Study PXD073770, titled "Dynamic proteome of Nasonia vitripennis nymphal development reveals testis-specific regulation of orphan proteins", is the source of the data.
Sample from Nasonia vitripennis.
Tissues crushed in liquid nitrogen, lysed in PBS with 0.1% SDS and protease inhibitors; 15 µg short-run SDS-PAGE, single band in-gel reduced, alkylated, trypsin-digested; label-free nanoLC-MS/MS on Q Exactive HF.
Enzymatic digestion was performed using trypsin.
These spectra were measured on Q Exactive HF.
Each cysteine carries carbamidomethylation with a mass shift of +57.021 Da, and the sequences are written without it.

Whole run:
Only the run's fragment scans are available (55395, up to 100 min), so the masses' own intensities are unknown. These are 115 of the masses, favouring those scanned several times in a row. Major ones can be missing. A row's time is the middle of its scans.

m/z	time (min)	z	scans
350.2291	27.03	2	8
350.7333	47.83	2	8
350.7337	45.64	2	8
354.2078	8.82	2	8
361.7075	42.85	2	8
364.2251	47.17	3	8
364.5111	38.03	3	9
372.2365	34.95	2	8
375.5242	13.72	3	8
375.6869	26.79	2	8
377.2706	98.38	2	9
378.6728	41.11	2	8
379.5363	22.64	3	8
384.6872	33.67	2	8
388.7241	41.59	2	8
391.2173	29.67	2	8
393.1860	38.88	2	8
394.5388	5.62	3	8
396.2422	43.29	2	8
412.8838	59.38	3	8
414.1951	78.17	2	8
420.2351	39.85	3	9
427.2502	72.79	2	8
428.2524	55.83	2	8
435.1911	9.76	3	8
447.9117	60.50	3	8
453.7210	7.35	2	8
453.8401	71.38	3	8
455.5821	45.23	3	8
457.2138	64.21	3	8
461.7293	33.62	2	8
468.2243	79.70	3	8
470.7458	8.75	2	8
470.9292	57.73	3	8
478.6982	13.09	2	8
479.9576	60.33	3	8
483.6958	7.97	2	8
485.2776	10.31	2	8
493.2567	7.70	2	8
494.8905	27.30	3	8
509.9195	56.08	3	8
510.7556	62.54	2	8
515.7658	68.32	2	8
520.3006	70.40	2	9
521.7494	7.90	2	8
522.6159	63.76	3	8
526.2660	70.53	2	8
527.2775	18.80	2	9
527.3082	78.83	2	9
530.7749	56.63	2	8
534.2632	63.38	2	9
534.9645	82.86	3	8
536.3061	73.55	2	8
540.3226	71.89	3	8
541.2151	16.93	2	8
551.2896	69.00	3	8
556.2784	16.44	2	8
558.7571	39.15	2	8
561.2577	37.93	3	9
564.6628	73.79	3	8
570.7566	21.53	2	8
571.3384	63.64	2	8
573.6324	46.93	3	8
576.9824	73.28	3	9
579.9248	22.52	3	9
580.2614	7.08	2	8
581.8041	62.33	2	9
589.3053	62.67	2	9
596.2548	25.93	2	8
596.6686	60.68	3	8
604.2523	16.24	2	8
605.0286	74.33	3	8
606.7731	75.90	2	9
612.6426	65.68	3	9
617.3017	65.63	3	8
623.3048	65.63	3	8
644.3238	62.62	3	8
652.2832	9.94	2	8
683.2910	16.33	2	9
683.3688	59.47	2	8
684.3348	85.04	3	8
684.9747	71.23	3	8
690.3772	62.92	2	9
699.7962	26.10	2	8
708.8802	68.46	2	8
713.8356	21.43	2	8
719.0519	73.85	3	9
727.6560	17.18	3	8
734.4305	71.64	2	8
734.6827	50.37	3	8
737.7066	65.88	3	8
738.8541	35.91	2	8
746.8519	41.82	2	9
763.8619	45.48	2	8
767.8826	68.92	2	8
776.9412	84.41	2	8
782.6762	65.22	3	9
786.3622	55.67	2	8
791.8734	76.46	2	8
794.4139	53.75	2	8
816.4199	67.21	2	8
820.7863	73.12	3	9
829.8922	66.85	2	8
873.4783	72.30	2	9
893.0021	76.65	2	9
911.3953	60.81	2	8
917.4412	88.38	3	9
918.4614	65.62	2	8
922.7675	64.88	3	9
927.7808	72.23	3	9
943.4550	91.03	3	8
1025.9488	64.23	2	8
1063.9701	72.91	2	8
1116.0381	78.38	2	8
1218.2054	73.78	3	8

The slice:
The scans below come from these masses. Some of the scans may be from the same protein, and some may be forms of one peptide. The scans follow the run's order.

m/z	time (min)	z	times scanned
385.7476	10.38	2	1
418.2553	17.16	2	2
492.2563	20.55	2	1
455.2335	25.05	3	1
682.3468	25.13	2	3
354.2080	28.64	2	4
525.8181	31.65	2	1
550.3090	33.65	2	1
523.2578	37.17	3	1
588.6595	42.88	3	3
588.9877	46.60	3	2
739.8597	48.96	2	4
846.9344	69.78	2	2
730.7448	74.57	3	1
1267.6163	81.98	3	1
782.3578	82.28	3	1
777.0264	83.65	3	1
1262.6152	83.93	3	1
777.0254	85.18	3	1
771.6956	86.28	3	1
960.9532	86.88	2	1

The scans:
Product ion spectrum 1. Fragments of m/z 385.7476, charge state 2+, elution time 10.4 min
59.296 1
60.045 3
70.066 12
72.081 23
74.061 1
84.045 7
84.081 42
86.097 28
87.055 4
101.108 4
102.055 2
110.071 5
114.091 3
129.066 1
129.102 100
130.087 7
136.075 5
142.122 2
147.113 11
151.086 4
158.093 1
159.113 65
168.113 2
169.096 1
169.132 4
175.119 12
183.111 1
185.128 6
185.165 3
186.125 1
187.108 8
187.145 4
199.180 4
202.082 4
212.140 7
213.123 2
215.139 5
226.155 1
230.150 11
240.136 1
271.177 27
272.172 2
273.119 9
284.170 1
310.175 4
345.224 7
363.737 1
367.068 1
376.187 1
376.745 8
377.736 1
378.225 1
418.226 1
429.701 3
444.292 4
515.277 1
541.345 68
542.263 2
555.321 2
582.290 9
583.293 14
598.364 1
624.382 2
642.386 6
Putative IDs:
  KTPVAVR	99%
Labelled peaks: imm P (70.066), imm V (72.081), imm T (74.061), imm K-NH3 (84.081), a1 (101.108), y1-NH3 (158.093), y1 (175.119), b2-H2O (212.140), b2-NH3 (213.123), b2 (230.150), y5^2 (271.177), b3-NH3 (310.175), y3 (345.224), p-H2O^2 (376.745), y4 (444.292), y5 (541.345), y6-H2O (624.382), y6 (642.386)

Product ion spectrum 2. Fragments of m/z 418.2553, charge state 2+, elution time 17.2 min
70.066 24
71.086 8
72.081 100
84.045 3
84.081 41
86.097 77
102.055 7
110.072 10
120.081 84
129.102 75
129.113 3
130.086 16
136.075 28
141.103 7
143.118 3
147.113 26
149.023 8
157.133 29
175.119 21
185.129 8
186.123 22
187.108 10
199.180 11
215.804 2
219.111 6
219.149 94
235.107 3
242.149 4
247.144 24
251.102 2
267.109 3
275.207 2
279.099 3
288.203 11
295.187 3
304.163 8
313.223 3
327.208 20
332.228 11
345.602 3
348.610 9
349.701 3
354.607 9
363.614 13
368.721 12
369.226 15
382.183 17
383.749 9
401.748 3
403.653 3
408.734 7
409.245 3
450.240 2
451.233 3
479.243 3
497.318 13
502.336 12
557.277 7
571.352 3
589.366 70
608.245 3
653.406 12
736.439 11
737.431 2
Putative IDs:
  VFSGIGKK	99%
Labelled peaks: imm V (72.081), imm K-NH3 (84.081), imm L/I (86.097), imm F (120.081), y1-H2O (129.102), y1-NH3 (130.086), y1 (147.113), int(GK) (186.123), a2 (219.149), int(FS) (235.107), b2 (247.144), y2 (275.207), y6^2 (295.187), y3 (332.228), y7^2 (368.721), p-H2O^2 (409.245), y5 (502.336), y6-H2O (571.352), y6 (589.366), y7 (736.439)

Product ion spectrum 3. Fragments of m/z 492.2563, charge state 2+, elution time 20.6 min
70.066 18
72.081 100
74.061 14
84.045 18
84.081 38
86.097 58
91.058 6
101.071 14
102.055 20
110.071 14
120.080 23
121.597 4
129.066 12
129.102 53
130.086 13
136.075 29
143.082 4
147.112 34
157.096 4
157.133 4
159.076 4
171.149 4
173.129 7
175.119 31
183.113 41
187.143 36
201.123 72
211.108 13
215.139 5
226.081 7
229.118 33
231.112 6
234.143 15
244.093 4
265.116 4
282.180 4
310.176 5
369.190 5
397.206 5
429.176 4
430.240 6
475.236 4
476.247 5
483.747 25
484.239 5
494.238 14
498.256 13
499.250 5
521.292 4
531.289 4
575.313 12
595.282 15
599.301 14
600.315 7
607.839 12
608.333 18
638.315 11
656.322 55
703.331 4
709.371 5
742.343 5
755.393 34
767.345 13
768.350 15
Putative IDs:
  EVVGTTYSK	99%
Labelled peaks: imm V (72.081), imm T (74.061), imm E-H2O (84.045), imm K-NH3 (84.081), a1 (102.055), y1-H2O (129.102), y1-NH3 (130.086), imm Y (136.075), y1 (147.112), int(VG) (157.096), int(GT) (159.076), a2 (201.123), b2-H2O (211.108), b2 (229.118), y2 (234.143), int(TY) (265.116), b3-H2O (310.176), y7-H2O^2 (369.190), y3 (397.206), p-NH3^2 (483.747), y4 (498.256), y5 (599.301), y6-H2O (638.315), y6 (656.322), y7 (755.393)

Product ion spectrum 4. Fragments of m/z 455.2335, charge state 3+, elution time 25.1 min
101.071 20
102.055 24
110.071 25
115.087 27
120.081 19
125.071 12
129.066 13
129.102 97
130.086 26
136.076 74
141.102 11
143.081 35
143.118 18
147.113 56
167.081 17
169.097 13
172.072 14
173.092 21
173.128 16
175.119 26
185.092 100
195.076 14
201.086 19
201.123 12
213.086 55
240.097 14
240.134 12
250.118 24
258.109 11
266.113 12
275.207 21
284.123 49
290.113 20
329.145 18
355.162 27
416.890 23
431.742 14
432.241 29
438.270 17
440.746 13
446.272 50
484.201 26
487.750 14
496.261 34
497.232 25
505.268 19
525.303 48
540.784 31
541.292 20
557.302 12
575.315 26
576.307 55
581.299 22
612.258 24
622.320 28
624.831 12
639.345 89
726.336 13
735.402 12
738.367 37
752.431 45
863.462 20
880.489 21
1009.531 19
Putative IDs:
  DPAAEQLNSYKK	99%
Labelled peaks: imm Q (101.071), imm E (102.055), int(AA-CO) (115.087), y1-H2O (129.102), y1-NH3 (130.086), imm Y (136.076), int(PA-CO) (141.102), int(AA) (143.081), y1 (147.113), int(PA) (169.097), int(AE-CO) (173.092), a2 (185.092), b2-H2O (195.076), int(AE) (201.086), b2 (213.086), int(EQ-H2O) (240.097), int(PAA) (240.134), int(EQ) (258.109), b3-H2O (266.113), y2 (275.207), b3 (284.123), int(AEQ) (329.145), b4 (355.162), y11^3 (416.890), y7-H2O^2 (431.742), y3 (438.270), y7^2 (440.746), b5 (484.201), y8-H2O^2 (496.261), int(PAAEQ) (497.232), y8^2 (505.268), y4 (525.303), y9^2 (540.784), y10^2 (576.307), b6 (612.258), y5-NH3 (622.320), y11^2 (624.831), y5 (639.345), y6-NH3 (735.402), y6 (752.431), y7-NH3 (863.462), y7 (880.489), y8 (1009.531)

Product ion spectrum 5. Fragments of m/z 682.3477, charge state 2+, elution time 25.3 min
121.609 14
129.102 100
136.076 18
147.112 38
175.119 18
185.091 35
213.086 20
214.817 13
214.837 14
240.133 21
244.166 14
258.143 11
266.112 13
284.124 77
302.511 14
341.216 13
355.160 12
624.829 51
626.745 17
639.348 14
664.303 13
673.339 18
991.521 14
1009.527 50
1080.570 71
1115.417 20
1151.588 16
Same neutral mass as scan 4, at another charge and at about the same time. The peaks in common include scan 4's b2, b3, b4, y1, y5, y8 and y11^2.
Putative IDs:
  DPAAEQLNSYKK	99%
Labelled peaks: y1-H2O (129.102), imm Y (136.076), y1 (147.112), a2 (185.091), b2 (213.086), int(PAA) (240.133), b3-H2O (266.112), b3 (284.124), b4 (355.160), y11^2 (624.829), y5 (639.348), p-H2O^2 (673.339), y8-H2O (991.521), y8 (1009.527), y9 (1080.570), y10 (1151.588)

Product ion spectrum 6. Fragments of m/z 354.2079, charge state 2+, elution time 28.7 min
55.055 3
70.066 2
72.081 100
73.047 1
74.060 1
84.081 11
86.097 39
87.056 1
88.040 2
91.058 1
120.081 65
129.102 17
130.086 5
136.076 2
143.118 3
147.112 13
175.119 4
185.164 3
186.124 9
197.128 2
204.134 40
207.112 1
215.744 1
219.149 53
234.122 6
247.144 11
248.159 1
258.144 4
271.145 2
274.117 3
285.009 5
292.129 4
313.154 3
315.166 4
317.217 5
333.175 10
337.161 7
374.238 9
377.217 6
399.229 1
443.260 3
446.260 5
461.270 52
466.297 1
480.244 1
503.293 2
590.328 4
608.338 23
Compared with scan 2, the neutral mass is about 128.09 Da lighter. The peaks in common include that scan's b2 and y1. Shifted by that mass: that scan's y3 to 204.134 (y2 here), y5 to 374.238 (y4 here), y6 to 461.270 (y5 here), y7 to 608.338 (y6 here).
Putative IDs:
  VFSGIGK	99%
Labelled peaks: imm V (72.081), imm K-NH3 (84.081), imm L/I (86.097), imm F (120.081), y1-H2O (129.102), y1-NH3 (130.086), y1 (147.112), y2-H2O (186.124), y2 (204.134), a2 (219.149), b2 (247.144), int(SGI) (258.144), int(FSG-H2O) (274.117), int(FSG) (292.129), int(SGIG) (315.166), y3 (317.217), y4 (374.238), y5-H2O (443.260), y5 (461.270), y6-H2O (590.328), y6 (608.338)

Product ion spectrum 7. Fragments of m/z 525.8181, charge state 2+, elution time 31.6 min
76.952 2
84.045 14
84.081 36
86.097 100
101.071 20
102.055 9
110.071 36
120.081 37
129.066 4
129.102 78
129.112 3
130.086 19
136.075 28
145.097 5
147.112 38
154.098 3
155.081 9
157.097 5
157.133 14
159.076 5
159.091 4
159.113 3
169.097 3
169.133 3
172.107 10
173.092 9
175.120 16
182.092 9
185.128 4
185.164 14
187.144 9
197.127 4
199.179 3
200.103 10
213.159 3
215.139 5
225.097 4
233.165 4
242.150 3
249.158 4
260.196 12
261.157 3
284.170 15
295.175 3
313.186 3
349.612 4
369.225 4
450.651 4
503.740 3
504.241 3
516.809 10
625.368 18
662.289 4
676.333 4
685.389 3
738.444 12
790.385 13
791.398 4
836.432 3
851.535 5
Putative IDs:
  QAIIVIEHK	99%
Labelled peaks: imm E-H2O (84.045), imm K-NH3 (84.081), imm L/I (86.097), a1 (101.071), imm E (102.055), imm H (110.071), y1-H2O (129.102), y1-NH3 (130.086), y1 (147.112), int(AI-CO) (157.133), a2 (172.107), b2-H2O (182.092), int(AI) (185.128), int(IV-CO) (185.164), b2 (200.103), int(IV) (213.159), y2 (284.170), b3-H2O (295.175), b3 (313.186), p-H2O^2 (516.809), y5 (625.368), y6 (738.444), y7 (851.535)

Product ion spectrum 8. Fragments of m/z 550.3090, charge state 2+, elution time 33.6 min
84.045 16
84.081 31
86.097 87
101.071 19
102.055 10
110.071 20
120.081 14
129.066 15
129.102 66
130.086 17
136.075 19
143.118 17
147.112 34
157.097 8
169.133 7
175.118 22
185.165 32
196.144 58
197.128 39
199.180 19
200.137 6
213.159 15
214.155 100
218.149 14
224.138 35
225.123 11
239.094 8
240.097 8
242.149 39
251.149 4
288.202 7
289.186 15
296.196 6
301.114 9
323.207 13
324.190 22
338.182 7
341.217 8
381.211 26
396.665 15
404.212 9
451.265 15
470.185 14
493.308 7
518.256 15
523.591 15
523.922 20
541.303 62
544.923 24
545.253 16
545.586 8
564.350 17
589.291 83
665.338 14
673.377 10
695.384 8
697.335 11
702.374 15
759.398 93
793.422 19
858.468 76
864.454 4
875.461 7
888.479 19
Putative IDs:
  QIVGIANDAAK	99%
Labelled peaks: imm Q-NH3 (84.045), imm K-NH3 (84.081), imm L/I (86.097), a1 (101.071), y1-H2O (129.102), y1-NH3 (130.086), y1 (147.112), int(VG) (157.097), int(IV-CO) (185.165), y2-H2O (200.137), int(IV) (213.159), a2 (214.155), y2 (218.149), b2-H2O (224.138), b2-NH3 (225.123), b2 (242.149), y3 (289.186), int(AND) (301.114), b3-H2O (323.207), b3-NH3 (324.190), b3 (341.217), b4-NH3 (381.211), y4 (404.212), b5-H2O (493.308), y5 (518.256), p-H2O^2 (541.303), b6-H2O (564.350), y6 (589.291), y7 (702.374), y8 (759.398), b8-H2O (793.422), y9 (858.468), b9-H2O (864.454)

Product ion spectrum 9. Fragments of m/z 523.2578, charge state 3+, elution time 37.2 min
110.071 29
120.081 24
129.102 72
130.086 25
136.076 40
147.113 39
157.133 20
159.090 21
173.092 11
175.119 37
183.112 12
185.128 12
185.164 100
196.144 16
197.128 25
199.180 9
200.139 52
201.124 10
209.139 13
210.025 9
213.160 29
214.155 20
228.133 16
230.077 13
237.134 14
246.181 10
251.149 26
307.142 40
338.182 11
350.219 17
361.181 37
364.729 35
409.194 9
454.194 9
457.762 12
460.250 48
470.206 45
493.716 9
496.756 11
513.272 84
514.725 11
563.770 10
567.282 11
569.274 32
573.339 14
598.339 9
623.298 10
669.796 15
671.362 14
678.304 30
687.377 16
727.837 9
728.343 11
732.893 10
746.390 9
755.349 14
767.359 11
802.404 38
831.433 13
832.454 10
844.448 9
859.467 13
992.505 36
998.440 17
Putative IDs:
  LVNDKNEWVYCK	99%
Labelled peaks: y1-H2O (129.102), y1-NH3 (130.086), imm Y (136.076), y1 (147.113), imm W (159.090), a2 (185.164), b2 (213.160), y2 (307.142), y3 (470.206), y8^2 (563.770), y4 (569.274), y10-NH3^2 (669.796), y10^2 (678.304), y11^2 (727.837), y11^2 M+1 (728.343), y5 (755.349), y7 (998.440)

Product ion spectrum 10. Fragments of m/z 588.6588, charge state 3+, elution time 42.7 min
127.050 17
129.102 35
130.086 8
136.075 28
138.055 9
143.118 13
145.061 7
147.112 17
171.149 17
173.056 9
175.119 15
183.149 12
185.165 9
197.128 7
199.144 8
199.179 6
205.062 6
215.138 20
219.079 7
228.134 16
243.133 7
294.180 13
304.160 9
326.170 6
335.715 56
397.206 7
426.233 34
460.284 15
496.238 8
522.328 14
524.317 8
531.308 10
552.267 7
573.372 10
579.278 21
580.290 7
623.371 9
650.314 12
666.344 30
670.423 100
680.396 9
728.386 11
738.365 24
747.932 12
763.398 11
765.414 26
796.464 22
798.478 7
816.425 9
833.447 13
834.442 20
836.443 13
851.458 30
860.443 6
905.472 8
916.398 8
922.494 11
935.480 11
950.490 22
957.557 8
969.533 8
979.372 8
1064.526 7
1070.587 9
Putative IDs:
  GDPPTLLTGNGAPIANKK	99%
Labelled peaks: y1-H2O (129.102), y1-NH3 (130.086), a2 (145.061), y1 (147.112), b2 (173.056), y6^2 (335.715), y4 (460.284), int(PPTLL) (522.328), int(PIANK) (524.317), y16^3 (531.308), y5 (573.372), int(PPTLLT) (623.371), y6 (670.423), y15^2 (747.932), y16^2 (796.464), y8 (798.478), b9-H2O (834.442), y10 (969.533), y11 (1070.587)

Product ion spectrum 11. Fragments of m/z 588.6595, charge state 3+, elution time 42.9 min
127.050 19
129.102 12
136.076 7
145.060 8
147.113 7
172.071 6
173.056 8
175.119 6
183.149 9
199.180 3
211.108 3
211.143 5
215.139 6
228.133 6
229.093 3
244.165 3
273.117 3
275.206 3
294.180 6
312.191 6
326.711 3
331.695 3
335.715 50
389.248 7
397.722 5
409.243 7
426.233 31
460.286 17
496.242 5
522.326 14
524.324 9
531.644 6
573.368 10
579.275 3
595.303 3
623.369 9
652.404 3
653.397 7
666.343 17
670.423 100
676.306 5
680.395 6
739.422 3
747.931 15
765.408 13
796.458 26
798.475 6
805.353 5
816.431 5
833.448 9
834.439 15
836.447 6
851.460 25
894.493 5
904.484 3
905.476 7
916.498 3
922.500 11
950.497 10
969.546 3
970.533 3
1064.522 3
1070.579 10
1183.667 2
Same precursor as scan 10 and at about the same time. Recurring here: that scan's y5, y6, y6^2, y8, y10, y11, y15^2 and y16^2.
Putative IDs:
  GDPPTLLTGNGAPIANKK	99%
Labelled peaks: y1-H2O (129.102), a2 (145.060), y1 (147.113), int(GN) (172.071), b2 (173.056), int(PI-CO) (183.149), int(PI) (211.143), int(TL) (215.139), int(GNG) (229.093), int(TGN) (273.117), y2 (275.206), int(PTL-H2O) (294.180), int(PTL) (312.191), y6^2 (335.715), y3 (389.248), int(PPTL) (409.243), y4 (460.286), int(PPTLL) (522.326), y5 (573.368), int(PPTLLT) (623.369), y6-NH3 (653.397), y6 (670.423), y15-NH3^2 (739.422), y15^2 (747.931), y16^2 (796.458), y8 (798.475), b9-H2O (834.439), y10 (969.546), y11 (1070.579), y12 (1183.667)

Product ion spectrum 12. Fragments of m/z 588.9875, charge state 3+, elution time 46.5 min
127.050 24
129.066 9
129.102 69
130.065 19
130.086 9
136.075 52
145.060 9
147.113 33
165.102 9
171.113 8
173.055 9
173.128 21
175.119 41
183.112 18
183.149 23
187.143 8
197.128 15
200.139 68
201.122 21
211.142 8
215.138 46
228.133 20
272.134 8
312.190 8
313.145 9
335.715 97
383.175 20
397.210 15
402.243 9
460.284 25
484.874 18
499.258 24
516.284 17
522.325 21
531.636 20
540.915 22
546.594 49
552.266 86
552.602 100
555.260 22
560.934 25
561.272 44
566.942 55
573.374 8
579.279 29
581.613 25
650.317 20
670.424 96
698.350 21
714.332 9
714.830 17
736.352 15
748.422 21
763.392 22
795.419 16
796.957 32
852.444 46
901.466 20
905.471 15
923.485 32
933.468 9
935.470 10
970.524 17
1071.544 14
Compared with scan 11, this peptide measures about 0.98 Da heavier. Shared peaks include scan 11's b2, y1, y4, y5, y6 and y6^2. Shifted by that mass, divided by the ion's charge: that scan's y10 to 970.524, y15^2 to 748.422, y16^2 to 796.957.
Putative IDs:
  GDPPTLLTGN[Deamidated]GAPIANKK	80%
Labelled peaks: y1-H2O (129.102), y1-NH3 (130.086), a2 (145.060), y1 (147.113), b2 (173.055), int(PTL) (312.190), y6^2 (335.715), y4 (460.284), int(PPTLL) (522.325), y16^3 (531.636), y5 (573.374), y6 (670.424), y15^2 (748.422), b8 (795.419), y16^2 (796.957), b9 (852.444), y10 (970.524)

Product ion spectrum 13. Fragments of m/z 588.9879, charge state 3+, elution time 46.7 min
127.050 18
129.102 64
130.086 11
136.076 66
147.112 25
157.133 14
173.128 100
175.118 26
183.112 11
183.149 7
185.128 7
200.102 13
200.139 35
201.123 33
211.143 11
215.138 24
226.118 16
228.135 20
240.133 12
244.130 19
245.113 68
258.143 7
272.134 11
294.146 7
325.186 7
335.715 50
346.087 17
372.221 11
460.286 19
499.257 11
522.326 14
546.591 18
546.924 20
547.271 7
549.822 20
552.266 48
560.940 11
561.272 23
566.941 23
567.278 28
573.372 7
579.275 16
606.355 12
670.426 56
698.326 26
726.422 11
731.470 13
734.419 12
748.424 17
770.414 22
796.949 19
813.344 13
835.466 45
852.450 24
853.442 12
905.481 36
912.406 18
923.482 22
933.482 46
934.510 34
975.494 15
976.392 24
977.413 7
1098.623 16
Against scan 11, this peptide measures about 0.99 Da heavier. Shared peaks include scan 11's y1, y4, y5, y6 and y6^2. Shifted by that mass, divided by the ion's charge: that scan's y15^2 to 748.424, y16^2 to 796.949.
Putative IDs:
  GDPPTLLTGN[Deamidated]GAPIANKK	70%
Labelled peaks: y1-H2O (129.102), y1-NH3 (130.086), y1 (147.112), y6^2 (335.715), y3-NH3 (372.221), y4 (460.286), y5 (573.372), y6 (670.426), y15^2 (748.424), y16^2 (796.949), b9 (852.450)

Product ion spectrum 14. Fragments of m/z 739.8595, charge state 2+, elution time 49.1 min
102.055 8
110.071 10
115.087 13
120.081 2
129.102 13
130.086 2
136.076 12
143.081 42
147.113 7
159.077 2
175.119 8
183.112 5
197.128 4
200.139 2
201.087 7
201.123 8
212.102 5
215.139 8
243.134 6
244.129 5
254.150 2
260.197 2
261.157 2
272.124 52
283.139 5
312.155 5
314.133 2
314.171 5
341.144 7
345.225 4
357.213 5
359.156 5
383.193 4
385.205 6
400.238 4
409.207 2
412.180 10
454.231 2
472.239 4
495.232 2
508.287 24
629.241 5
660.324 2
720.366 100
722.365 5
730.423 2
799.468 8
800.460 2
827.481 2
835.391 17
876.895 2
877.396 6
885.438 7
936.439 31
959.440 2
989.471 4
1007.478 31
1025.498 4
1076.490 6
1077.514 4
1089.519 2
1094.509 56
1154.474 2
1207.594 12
Putative IDs:
  AAELSATDPDYGIR	99%
Labelled peaks: imm E (102.055), a2 (115.087), imm Y (136.076), b2 (143.081), int(SA) (159.077), y1 (175.119), int(LS-H2O) (183.112), int(AE) (201.087), int(LS) (201.123), int(EL-CO) (215.139), int(EL) (243.134), a3 (244.129), b3 (272.124), int(TDP) (314.133), int(AEL) (314.171), y3 (345.225), a4 (357.213), b4 (385.205), b5-H2O (454.231), b5 (472.239), y4 (508.287), y6 (720.366), y7 (835.391), y8 (936.439), y9-H2O (989.471), y9 (1007.478), y10-H2O (1076.490), y10 (1094.509), y11 (1207.594)

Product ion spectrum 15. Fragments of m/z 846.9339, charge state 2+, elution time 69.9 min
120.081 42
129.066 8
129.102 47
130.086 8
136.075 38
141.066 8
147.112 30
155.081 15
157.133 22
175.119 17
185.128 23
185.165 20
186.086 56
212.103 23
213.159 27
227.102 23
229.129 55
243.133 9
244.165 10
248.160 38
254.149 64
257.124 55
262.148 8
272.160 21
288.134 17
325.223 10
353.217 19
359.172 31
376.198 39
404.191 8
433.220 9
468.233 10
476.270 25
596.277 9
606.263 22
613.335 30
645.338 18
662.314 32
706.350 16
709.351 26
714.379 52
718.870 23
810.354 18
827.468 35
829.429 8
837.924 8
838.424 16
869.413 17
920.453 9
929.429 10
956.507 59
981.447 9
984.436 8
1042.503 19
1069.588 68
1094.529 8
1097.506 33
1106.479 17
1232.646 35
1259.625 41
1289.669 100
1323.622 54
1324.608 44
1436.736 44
Putative IDs:
  GAGAFGYLEITHDITK	99%
Labelled peaks: imm F (120.081), b2 (129.066), y1-H2O (129.102), y1-NH3 (130.086), imm Y (136.075), y1 (147.112), b3 (186.086), a4 (229.129), int(LE) (243.133), y2 (248.160), b4 (257.124), a5 (376.198), b5 (404.191), y4 (476.270), b7-H2O (606.263), y5 (613.335), y11^2 (645.338), y6 (714.379), y12^2 (718.870), y7 (827.468), p-H2O^2 (837.924), p-NH3^2 (838.424), y8 (956.507), y9 (1069.588), y10 (1232.646), y11 (1289.669), y12 (1436.736)

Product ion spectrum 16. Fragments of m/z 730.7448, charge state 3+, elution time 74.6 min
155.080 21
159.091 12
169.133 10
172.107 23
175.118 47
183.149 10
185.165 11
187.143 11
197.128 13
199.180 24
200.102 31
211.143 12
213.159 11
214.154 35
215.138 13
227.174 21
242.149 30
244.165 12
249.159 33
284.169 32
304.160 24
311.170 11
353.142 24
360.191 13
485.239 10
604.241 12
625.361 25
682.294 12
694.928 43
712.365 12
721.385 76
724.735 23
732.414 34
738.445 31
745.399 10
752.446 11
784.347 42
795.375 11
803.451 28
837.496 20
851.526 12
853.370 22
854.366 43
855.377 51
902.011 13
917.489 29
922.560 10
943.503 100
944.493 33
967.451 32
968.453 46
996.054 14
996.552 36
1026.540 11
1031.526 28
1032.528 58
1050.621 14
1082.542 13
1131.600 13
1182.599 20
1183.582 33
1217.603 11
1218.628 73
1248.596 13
Against scan 7, the neutral mass is about 1139.59 Da heavier. Recurring here: scan 7's b2, y2, y5, y6 and y7.
Putative IDs:
  QASTEAVDPIKQAIIVIEHK	99%
Labelled peaks: a2 (172.107), b2 (200.102), y2 (284.169), y5 (625.361), y12^2 (694.928), p-H2O^3 (724.735), y6 (738.445), y13^2 (752.446), b8-H2O (784.347), y15^2 (837.496), y7 (851.526), y16^2 (902.011), y8 (922.560), y18^2 (996.054), y9 (1050.621)

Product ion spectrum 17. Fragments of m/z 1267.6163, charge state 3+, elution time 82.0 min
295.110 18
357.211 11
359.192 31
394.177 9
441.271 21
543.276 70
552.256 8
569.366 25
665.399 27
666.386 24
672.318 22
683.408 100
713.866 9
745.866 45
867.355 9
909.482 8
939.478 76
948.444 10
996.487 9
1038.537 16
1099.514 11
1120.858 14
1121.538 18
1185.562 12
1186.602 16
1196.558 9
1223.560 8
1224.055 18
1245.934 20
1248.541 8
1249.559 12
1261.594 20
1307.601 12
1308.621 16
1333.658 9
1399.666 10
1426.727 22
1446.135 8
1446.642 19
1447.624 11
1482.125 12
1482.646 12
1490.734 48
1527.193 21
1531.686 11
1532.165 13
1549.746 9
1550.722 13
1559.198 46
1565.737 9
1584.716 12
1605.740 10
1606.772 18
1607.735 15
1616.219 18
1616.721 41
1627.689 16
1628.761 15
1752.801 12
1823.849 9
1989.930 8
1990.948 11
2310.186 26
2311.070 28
Putative IDs:
  LVLDKNPENYFTDVEQAAFDPAHM[Oxidation]VPGIEPSPDK via the M+1 peak	99%
Labelled peaks: int(LDK) (357.211), y3 (359.192), b4 (441.271), y5 (543.276), int(PAHM[Oxidation]V) (552.256), b5 (569.366), b6-H2O (665.399), b6-NH3 (666.386), y6 (672.318), b6 (683.408), y14-CH4SO^2 (713.866), y14^2 (745.866), b8 (909.482), y9 (939.478), y10 (1038.537), y11 (1185.562), b10 (1186.602), y32^3 (1196.558), p-CH4SO^3 (1245.934), p-NH3^3 (1261.594), y24^2 (1307.601), b11 (1333.658), y14-CH4SO (1426.727), y26^2 (1446.135), y26^2 M+1 (1446.642), y14 (1490.734), y28-CH4SO^2 (1527.193), b13 (1549.746), y28-NH3^2 (1550.722), y28^2 (1559.198), y15 (1605.740), y29-NH3^2 (1607.735), y29^2 (1616.219), y29^2 M+1 (1616.721), y16 (1752.801), y17 (1823.849)

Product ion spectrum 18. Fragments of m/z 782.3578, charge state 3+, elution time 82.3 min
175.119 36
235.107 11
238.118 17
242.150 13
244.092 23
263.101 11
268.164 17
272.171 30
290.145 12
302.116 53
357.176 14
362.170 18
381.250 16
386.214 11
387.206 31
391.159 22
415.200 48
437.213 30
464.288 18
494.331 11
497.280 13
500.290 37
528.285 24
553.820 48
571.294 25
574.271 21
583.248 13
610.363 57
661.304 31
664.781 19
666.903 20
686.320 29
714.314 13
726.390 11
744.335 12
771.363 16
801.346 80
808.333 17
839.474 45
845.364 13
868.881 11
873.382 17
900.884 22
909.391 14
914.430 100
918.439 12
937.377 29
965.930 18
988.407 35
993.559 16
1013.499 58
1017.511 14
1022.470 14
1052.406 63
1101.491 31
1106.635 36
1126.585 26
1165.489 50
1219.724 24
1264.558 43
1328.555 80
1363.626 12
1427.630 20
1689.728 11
Putative IDs:
  GPM[Oxidation]LLQDFVYLDEM[Oxidation]SHFDR	99%
Labelled peaks: y1 (175.119), b3-CH4SO (238.118), y2 (290.145), b3 (302.116), int(LQD) (357.176), int(DFV) (362.170), a4 (387.206), int(QDF) (391.159), b4 (415.200), y3 (437.213), b5-CH4SO (464.288), a5 (500.290), b5 (528.285), y4 (574.271), y9^2 (583.248), y5 (661.304), y10^2 (664.781), y11^2 (714.314), b7 (771.363), y6 (808.333), y13^2 (845.364), y7-CH4SO (873.382), y14-NH3^2 (900.884), y14^2 (909.391), b8 (918.439), y7 (937.377), y15^2 (965.930), y8-CH4SO (988.407), b9 (1017.511), y16^2 (1022.470), y8 (1052.406), y9-CH4SO (1101.491), y9 (1165.489), y10-CH4SO (1264.558), y10 (1328.555), y11-CH4SO (1363.626), y11 (1427.630), y13 (1689.728)

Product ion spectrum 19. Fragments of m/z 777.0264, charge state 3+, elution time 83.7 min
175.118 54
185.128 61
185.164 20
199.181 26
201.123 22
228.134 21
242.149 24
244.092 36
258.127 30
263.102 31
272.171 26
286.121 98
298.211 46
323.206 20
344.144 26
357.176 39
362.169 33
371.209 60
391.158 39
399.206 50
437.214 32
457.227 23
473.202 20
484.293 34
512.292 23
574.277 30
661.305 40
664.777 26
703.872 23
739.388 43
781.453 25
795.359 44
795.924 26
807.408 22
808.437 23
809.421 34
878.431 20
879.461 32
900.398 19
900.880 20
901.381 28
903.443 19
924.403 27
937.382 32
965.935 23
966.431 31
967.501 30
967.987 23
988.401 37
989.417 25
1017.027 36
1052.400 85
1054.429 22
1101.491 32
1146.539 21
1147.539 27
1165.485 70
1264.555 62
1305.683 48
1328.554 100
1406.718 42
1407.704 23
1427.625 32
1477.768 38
Against scan 18, the neutral mass is about 15.99 Da lighter. Shared peaks include scan 18's y5, y7, y8, y9, y10, y10^2, y11 and y15^2. Moved by the same mass: scan 18's b3 to 286.121, b4 to 399.206, b5 to 512.292.
Putative IDs:
  GPMLLQDFVYLDEM[Oxidation]SHFDR	99%
Labelled peaks: y1 (175.118), a3 (258.127), b3 (286.121), int(LQD) (357.176), int(DFV) (362.169), a4 (371.209), int(QDF) (391.158), b4 (399.206), y3 (437.214), a5 (484.293), b5 (512.292), y4 (574.277), y5 (661.305), y10^2 (664.777), y14-NH3^2 (900.880), y14-NH3^2 M+1 (901.381), y7 (937.382), y15^2 (965.935), y15^2 M+1 (966.431), y8 (1052.400), y9-CH4SO (1101.491), b10-NH3 (1147.539), y9 (1165.485), y10-CH4SO (1264.555), y10 (1328.554), y11 (1427.625)

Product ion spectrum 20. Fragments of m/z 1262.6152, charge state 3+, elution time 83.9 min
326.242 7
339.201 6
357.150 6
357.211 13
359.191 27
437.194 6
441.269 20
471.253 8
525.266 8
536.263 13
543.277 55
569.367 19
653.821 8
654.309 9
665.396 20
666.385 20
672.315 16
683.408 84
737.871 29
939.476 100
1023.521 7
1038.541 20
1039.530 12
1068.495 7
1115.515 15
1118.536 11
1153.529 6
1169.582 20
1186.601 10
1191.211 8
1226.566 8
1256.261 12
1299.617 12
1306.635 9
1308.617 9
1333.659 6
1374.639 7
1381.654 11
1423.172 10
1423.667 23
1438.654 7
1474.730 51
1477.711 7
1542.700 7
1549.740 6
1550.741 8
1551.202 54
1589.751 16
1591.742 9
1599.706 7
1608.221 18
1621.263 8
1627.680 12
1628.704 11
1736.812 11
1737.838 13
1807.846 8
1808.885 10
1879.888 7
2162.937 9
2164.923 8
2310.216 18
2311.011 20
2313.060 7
Putative IDs:
  LVLDKNPENYFTDVEQAAFDPAHMVPGIEPSPDK via the M+2 peak	99%
Labelled peaks: b3 (326.242), int(LDK) (357.211), y3 (359.191), int(PAHM) (437.194), b4 (441.269), int(LDKN) (471.253), y5-H2O (525.266), int(PAHMV) (536.263), y5 (543.277), b5 (569.367), y12^2 (653.821), y6-H2O (654.309), b6-H2O (665.396), b6-NH3 (666.385), y6 (672.315), b6 (683.408), y14^2 (737.871), y9 (939.476), y10 (1038.541), y20^2 (1068.495), y31^3 (1153.529), y11 (1169.582), b10 (1186.601), p-NH3^3 (1256.261), y24^2 (1299.617), y12 (1306.635), b11 (1333.659), b25^2 (1423.172), b25^2 M+1 (1423.667), y14 (1474.730), y28-NH3^2 (1542.700), b13 (1549.740), b13 M+1 (1550.741), y28^2 (1551.202), y15 (1589.751), y29-NH3^2 (1599.706), y29^2 (1608.221), b29^2 (1621.263), y16 (1736.812), y17 (1807.846)

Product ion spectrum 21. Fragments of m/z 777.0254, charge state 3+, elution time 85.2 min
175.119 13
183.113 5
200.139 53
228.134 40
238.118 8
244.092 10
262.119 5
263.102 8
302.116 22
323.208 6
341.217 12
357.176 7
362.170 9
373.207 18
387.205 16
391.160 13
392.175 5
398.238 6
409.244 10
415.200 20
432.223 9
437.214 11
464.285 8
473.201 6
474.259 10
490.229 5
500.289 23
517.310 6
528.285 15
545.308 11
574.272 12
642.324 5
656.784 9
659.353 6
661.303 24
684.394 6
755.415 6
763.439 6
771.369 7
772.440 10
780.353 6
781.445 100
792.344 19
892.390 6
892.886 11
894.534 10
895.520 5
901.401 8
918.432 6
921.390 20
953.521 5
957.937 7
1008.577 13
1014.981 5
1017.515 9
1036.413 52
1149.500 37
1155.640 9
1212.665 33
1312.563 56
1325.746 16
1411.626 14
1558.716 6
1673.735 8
Same precursor as scan 19, but 2 min later. A modification may sit on another residue here, which would move the fragments between the two sites. The peaks in common include that scan's y1, y3, y4 and y5.
Putative IDs:
  GPM[Oxidation]LLQDFVYLDEMSHFDR	99%
Labelled peaks: y1 (175.119), b3-CH4SO (238.118), int(QD) (244.092), int(DF) (263.102), b3 (302.116), int(LQD) (357.176), int(DFV) (362.170), a4 (387.205), int(QDF) (391.160), b4 (415.200), y3 (437.214), b5-CH4SO (464.285), int(QDFV) (490.229), a5 (500.289), b5 (528.285), y4 (574.272), y10^2 (656.784), y5 (661.303), b7 (771.369), y6 (792.344), y14-H2O^2 (892.390), y14-NH3^2 (892.886), y14^2 (901.401), b8 (918.432), y7 (921.390), y15^2 (957.937), b9 (1017.515), y8 (1036.413), y9 (1149.500), y10 (1312.563), y11 (1411.626), y13 (1673.735)
Apparently also in the isolation window: NILGFNIPPLTPEK (2+), giving b2 (228.134), b3 (341.217), y3 (373.207), b4 (398.238), y4 (474.259), b5 (545.308), b6 (659.353), y6 (684.394), b7 (772.440), y7 (781.445), y8 (894.534), y9 (1008.577), y10 (1155.640), y11 (1212.665), y12 (1325.746)

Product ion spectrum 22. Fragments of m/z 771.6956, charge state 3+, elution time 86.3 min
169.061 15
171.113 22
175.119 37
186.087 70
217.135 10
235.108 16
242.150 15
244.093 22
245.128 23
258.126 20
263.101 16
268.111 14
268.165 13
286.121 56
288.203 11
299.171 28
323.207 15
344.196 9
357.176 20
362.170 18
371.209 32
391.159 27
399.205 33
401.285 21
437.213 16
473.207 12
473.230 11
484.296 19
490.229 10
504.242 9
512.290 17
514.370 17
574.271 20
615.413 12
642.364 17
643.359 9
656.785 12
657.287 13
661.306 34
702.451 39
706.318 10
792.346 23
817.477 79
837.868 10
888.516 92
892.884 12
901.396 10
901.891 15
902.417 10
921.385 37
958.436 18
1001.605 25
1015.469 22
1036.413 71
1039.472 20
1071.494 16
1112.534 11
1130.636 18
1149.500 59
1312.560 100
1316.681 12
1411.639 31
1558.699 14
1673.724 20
Compared with scan 21, the neutral mass is about 15.99 Da lighter. The peaks in common include that scan's y7, y8, y9, y10, y10^2, y11, y13 and y14^2. Moved by the same mass: that scan's b3 to 286.121, b4 to 399.205, b5 to 512.290.
Putative IDs:
  GPMLLQDFVYLDEMSHFDR	99%
Labelled peaks: y1 (175.119), int(DF-CO) (235.108), int(LQ) (242.150), int(QD) (244.093), a3 (258.126), int(DF) (263.101), b3-H2O (268.111), b3 (286.121), int(LQD) (357.176), int(DFV) (362.170), a4 (371.209), int(QDF) (391.159), b4 (399.205), y3 (437.213), a5 (484.296), int(QDFV) (490.229), int(LQDF) (504.242), b5 (512.290), y4 (574.271), y10^2 (656.785), y10^2 M+1 (657.287), y5 (661.306), y11^2 (706.318), y6 (792.346), y14-NH3^2 (892.884), y14^2 (901.396), y14^2 M+1 (901.891), y7 (921.385), y8 (1036.413), y17-NH3^2 (1071.494), y9 (1149.500), y10 (1312.560), y11 (1411.639), y12 (1558.699), y13 (1673.724)
Apparently also in the isolation window: GQLPFVELNGEEIADSTIILR (3+), giving b2 (186.087), y2 (288.203), b3 (299.171), y3 (401.285), y4 (514.370), b6 (642.364), y6 (702.451), y7 (817.477), y8 (888.516), y10 (1130.636)

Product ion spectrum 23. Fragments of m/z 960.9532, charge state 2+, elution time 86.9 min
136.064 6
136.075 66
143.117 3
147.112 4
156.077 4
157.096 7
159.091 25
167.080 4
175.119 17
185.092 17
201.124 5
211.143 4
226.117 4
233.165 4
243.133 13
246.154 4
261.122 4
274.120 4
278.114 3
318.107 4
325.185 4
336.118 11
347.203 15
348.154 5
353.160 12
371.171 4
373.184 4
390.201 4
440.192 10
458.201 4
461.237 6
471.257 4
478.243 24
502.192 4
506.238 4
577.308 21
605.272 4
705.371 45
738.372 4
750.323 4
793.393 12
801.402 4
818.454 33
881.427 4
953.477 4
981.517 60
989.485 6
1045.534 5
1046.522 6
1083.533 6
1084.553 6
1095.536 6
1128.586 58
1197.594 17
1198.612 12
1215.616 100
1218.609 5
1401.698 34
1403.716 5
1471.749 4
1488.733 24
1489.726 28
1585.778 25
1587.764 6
Putative IDs:
  GDYPSWSFYIQVMTAR	99%
Labelled peaks: imm Y (136.075), int(PS-CO) (157.096), imm W (159.091), int(PS-H2O) (167.080), y1 (175.119), int(PS) (185.092), y2 (246.154), int(YP) (261.122), int(SW) (274.120), b3-H2O (318.107), b3 (336.118), y3 (347.203), int(YPS) (348.154), int(PSW-H2O) (353.160), int(PSW) (371.171), int(PSWS) (458.201), y4 (478.243), b5-H2O (502.192), y5 (577.308), int(PSWSF) (605.272), y6 (705.371), y13^2 (793.393), y7 (818.454), y8 (981.517), y9 (1128.586), y10-H2O (1197.594), y10 (1215.616), y11 (1401.698), y12 (1488.733), y12 M+1 (1489.726), y13 (1585.778)

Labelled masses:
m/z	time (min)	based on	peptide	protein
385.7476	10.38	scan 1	KTPVAVR	Catalase (A0A7M7QCG1)
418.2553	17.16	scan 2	VFSGIGKK	Catalase (A0A7M7QCG1)
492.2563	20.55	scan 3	EVVGTTYSK	Caprin-1 dimerization domain-containing protein (A0A7M7Q8K7)
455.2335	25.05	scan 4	DPAAEQLNSYKK	Catalase (A0A7M7QCG1)
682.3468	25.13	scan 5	DPAAEQLNSYKK	Catalase (A0A7M7QCG1)
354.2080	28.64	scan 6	VFSGIGK	Catalase (A0A7M7QCG1)
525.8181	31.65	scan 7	QAIIVIEHK	Caprin-1 dimerization domain-containing protein (A0A7M7Q8K7)
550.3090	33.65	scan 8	QIVGIANDAAK	Caprin-1 dimerization domain-containing protein (A0A7M7Q8K7)
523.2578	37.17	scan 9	LVNDKNEWVYCK	Catalase (A0A7M7QCG1)
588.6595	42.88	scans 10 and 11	GDPPTLLTGNGAPIANKK	Catalase (A0A7M7QCG1)
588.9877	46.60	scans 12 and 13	GDPPTLLTGN[Deamidated]GAPIANKK (uncertain)	Catalase (A0A7M7QCG1), if the peptide is right
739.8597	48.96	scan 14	AAELSATDPDYGIR	Catalase (A0A7M7QCG1)
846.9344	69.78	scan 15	GAGAFGYLEITHDITK	Catalase (A0A7M7QCG1)
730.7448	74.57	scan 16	QASTEAVDPIKQAIIVIEHK	Caprin-1 dimerization domain-containing protein (A0A7M7Q8K7)
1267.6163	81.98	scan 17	LVLDKNPENYFTDVEQAAFDPAHM[Oxidation]VPGIEPSPDK via the M+1 peak	Catalase (A0A7M7QCG1)
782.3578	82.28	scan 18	GPM[Oxidation]LLQDFVYLDEM[Oxidation]SHFDR	Catalase (A0A7M7QCG1)
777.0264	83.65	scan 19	GPMLLQDFVYLDEM[Oxidation]SHFDR	Catalase (A0A7M7QCG1)
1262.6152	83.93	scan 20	LVLDKNPENYFTDVEQAAFDPAHMVPGIEPSPDK via the M+2 peak	Catalase (A0A7M7QCG1)
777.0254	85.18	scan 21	GPM[Oxidation]LLQDFVYLDEMSHFDR	Catalase (A0A7M7QCG1)
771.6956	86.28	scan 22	GPMLLQDFVYLDEMSHFDR	Catalase (A0A7M7QCG1)
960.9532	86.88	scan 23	GDYPSWSFYIQVMTAR	Catalase (A0A7M7QCG1)

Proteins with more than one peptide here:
- Scans 1, 2, 4, 5, 6, 9, 10, 11, 14, 15, 17, 18, 19, 20, 21, 22 and 23: 11 peptides of Catalase (A0A7M7QCG1). These scans cover residues 109-120, 124-141, 150-168, 180-195, 201-214, 324-335, 352-365, 374-389 and 418-451 of its 615 residues. Scans 12 and 13 may belong here too.
- Scans 3, 7, 8 and 16: 4 peptides of Caprin-1 dimerization domain-containing protein (A0A7M7Q8K7). These scans cover residues 11-30, 81-91 and 193-201 of its 668 residues.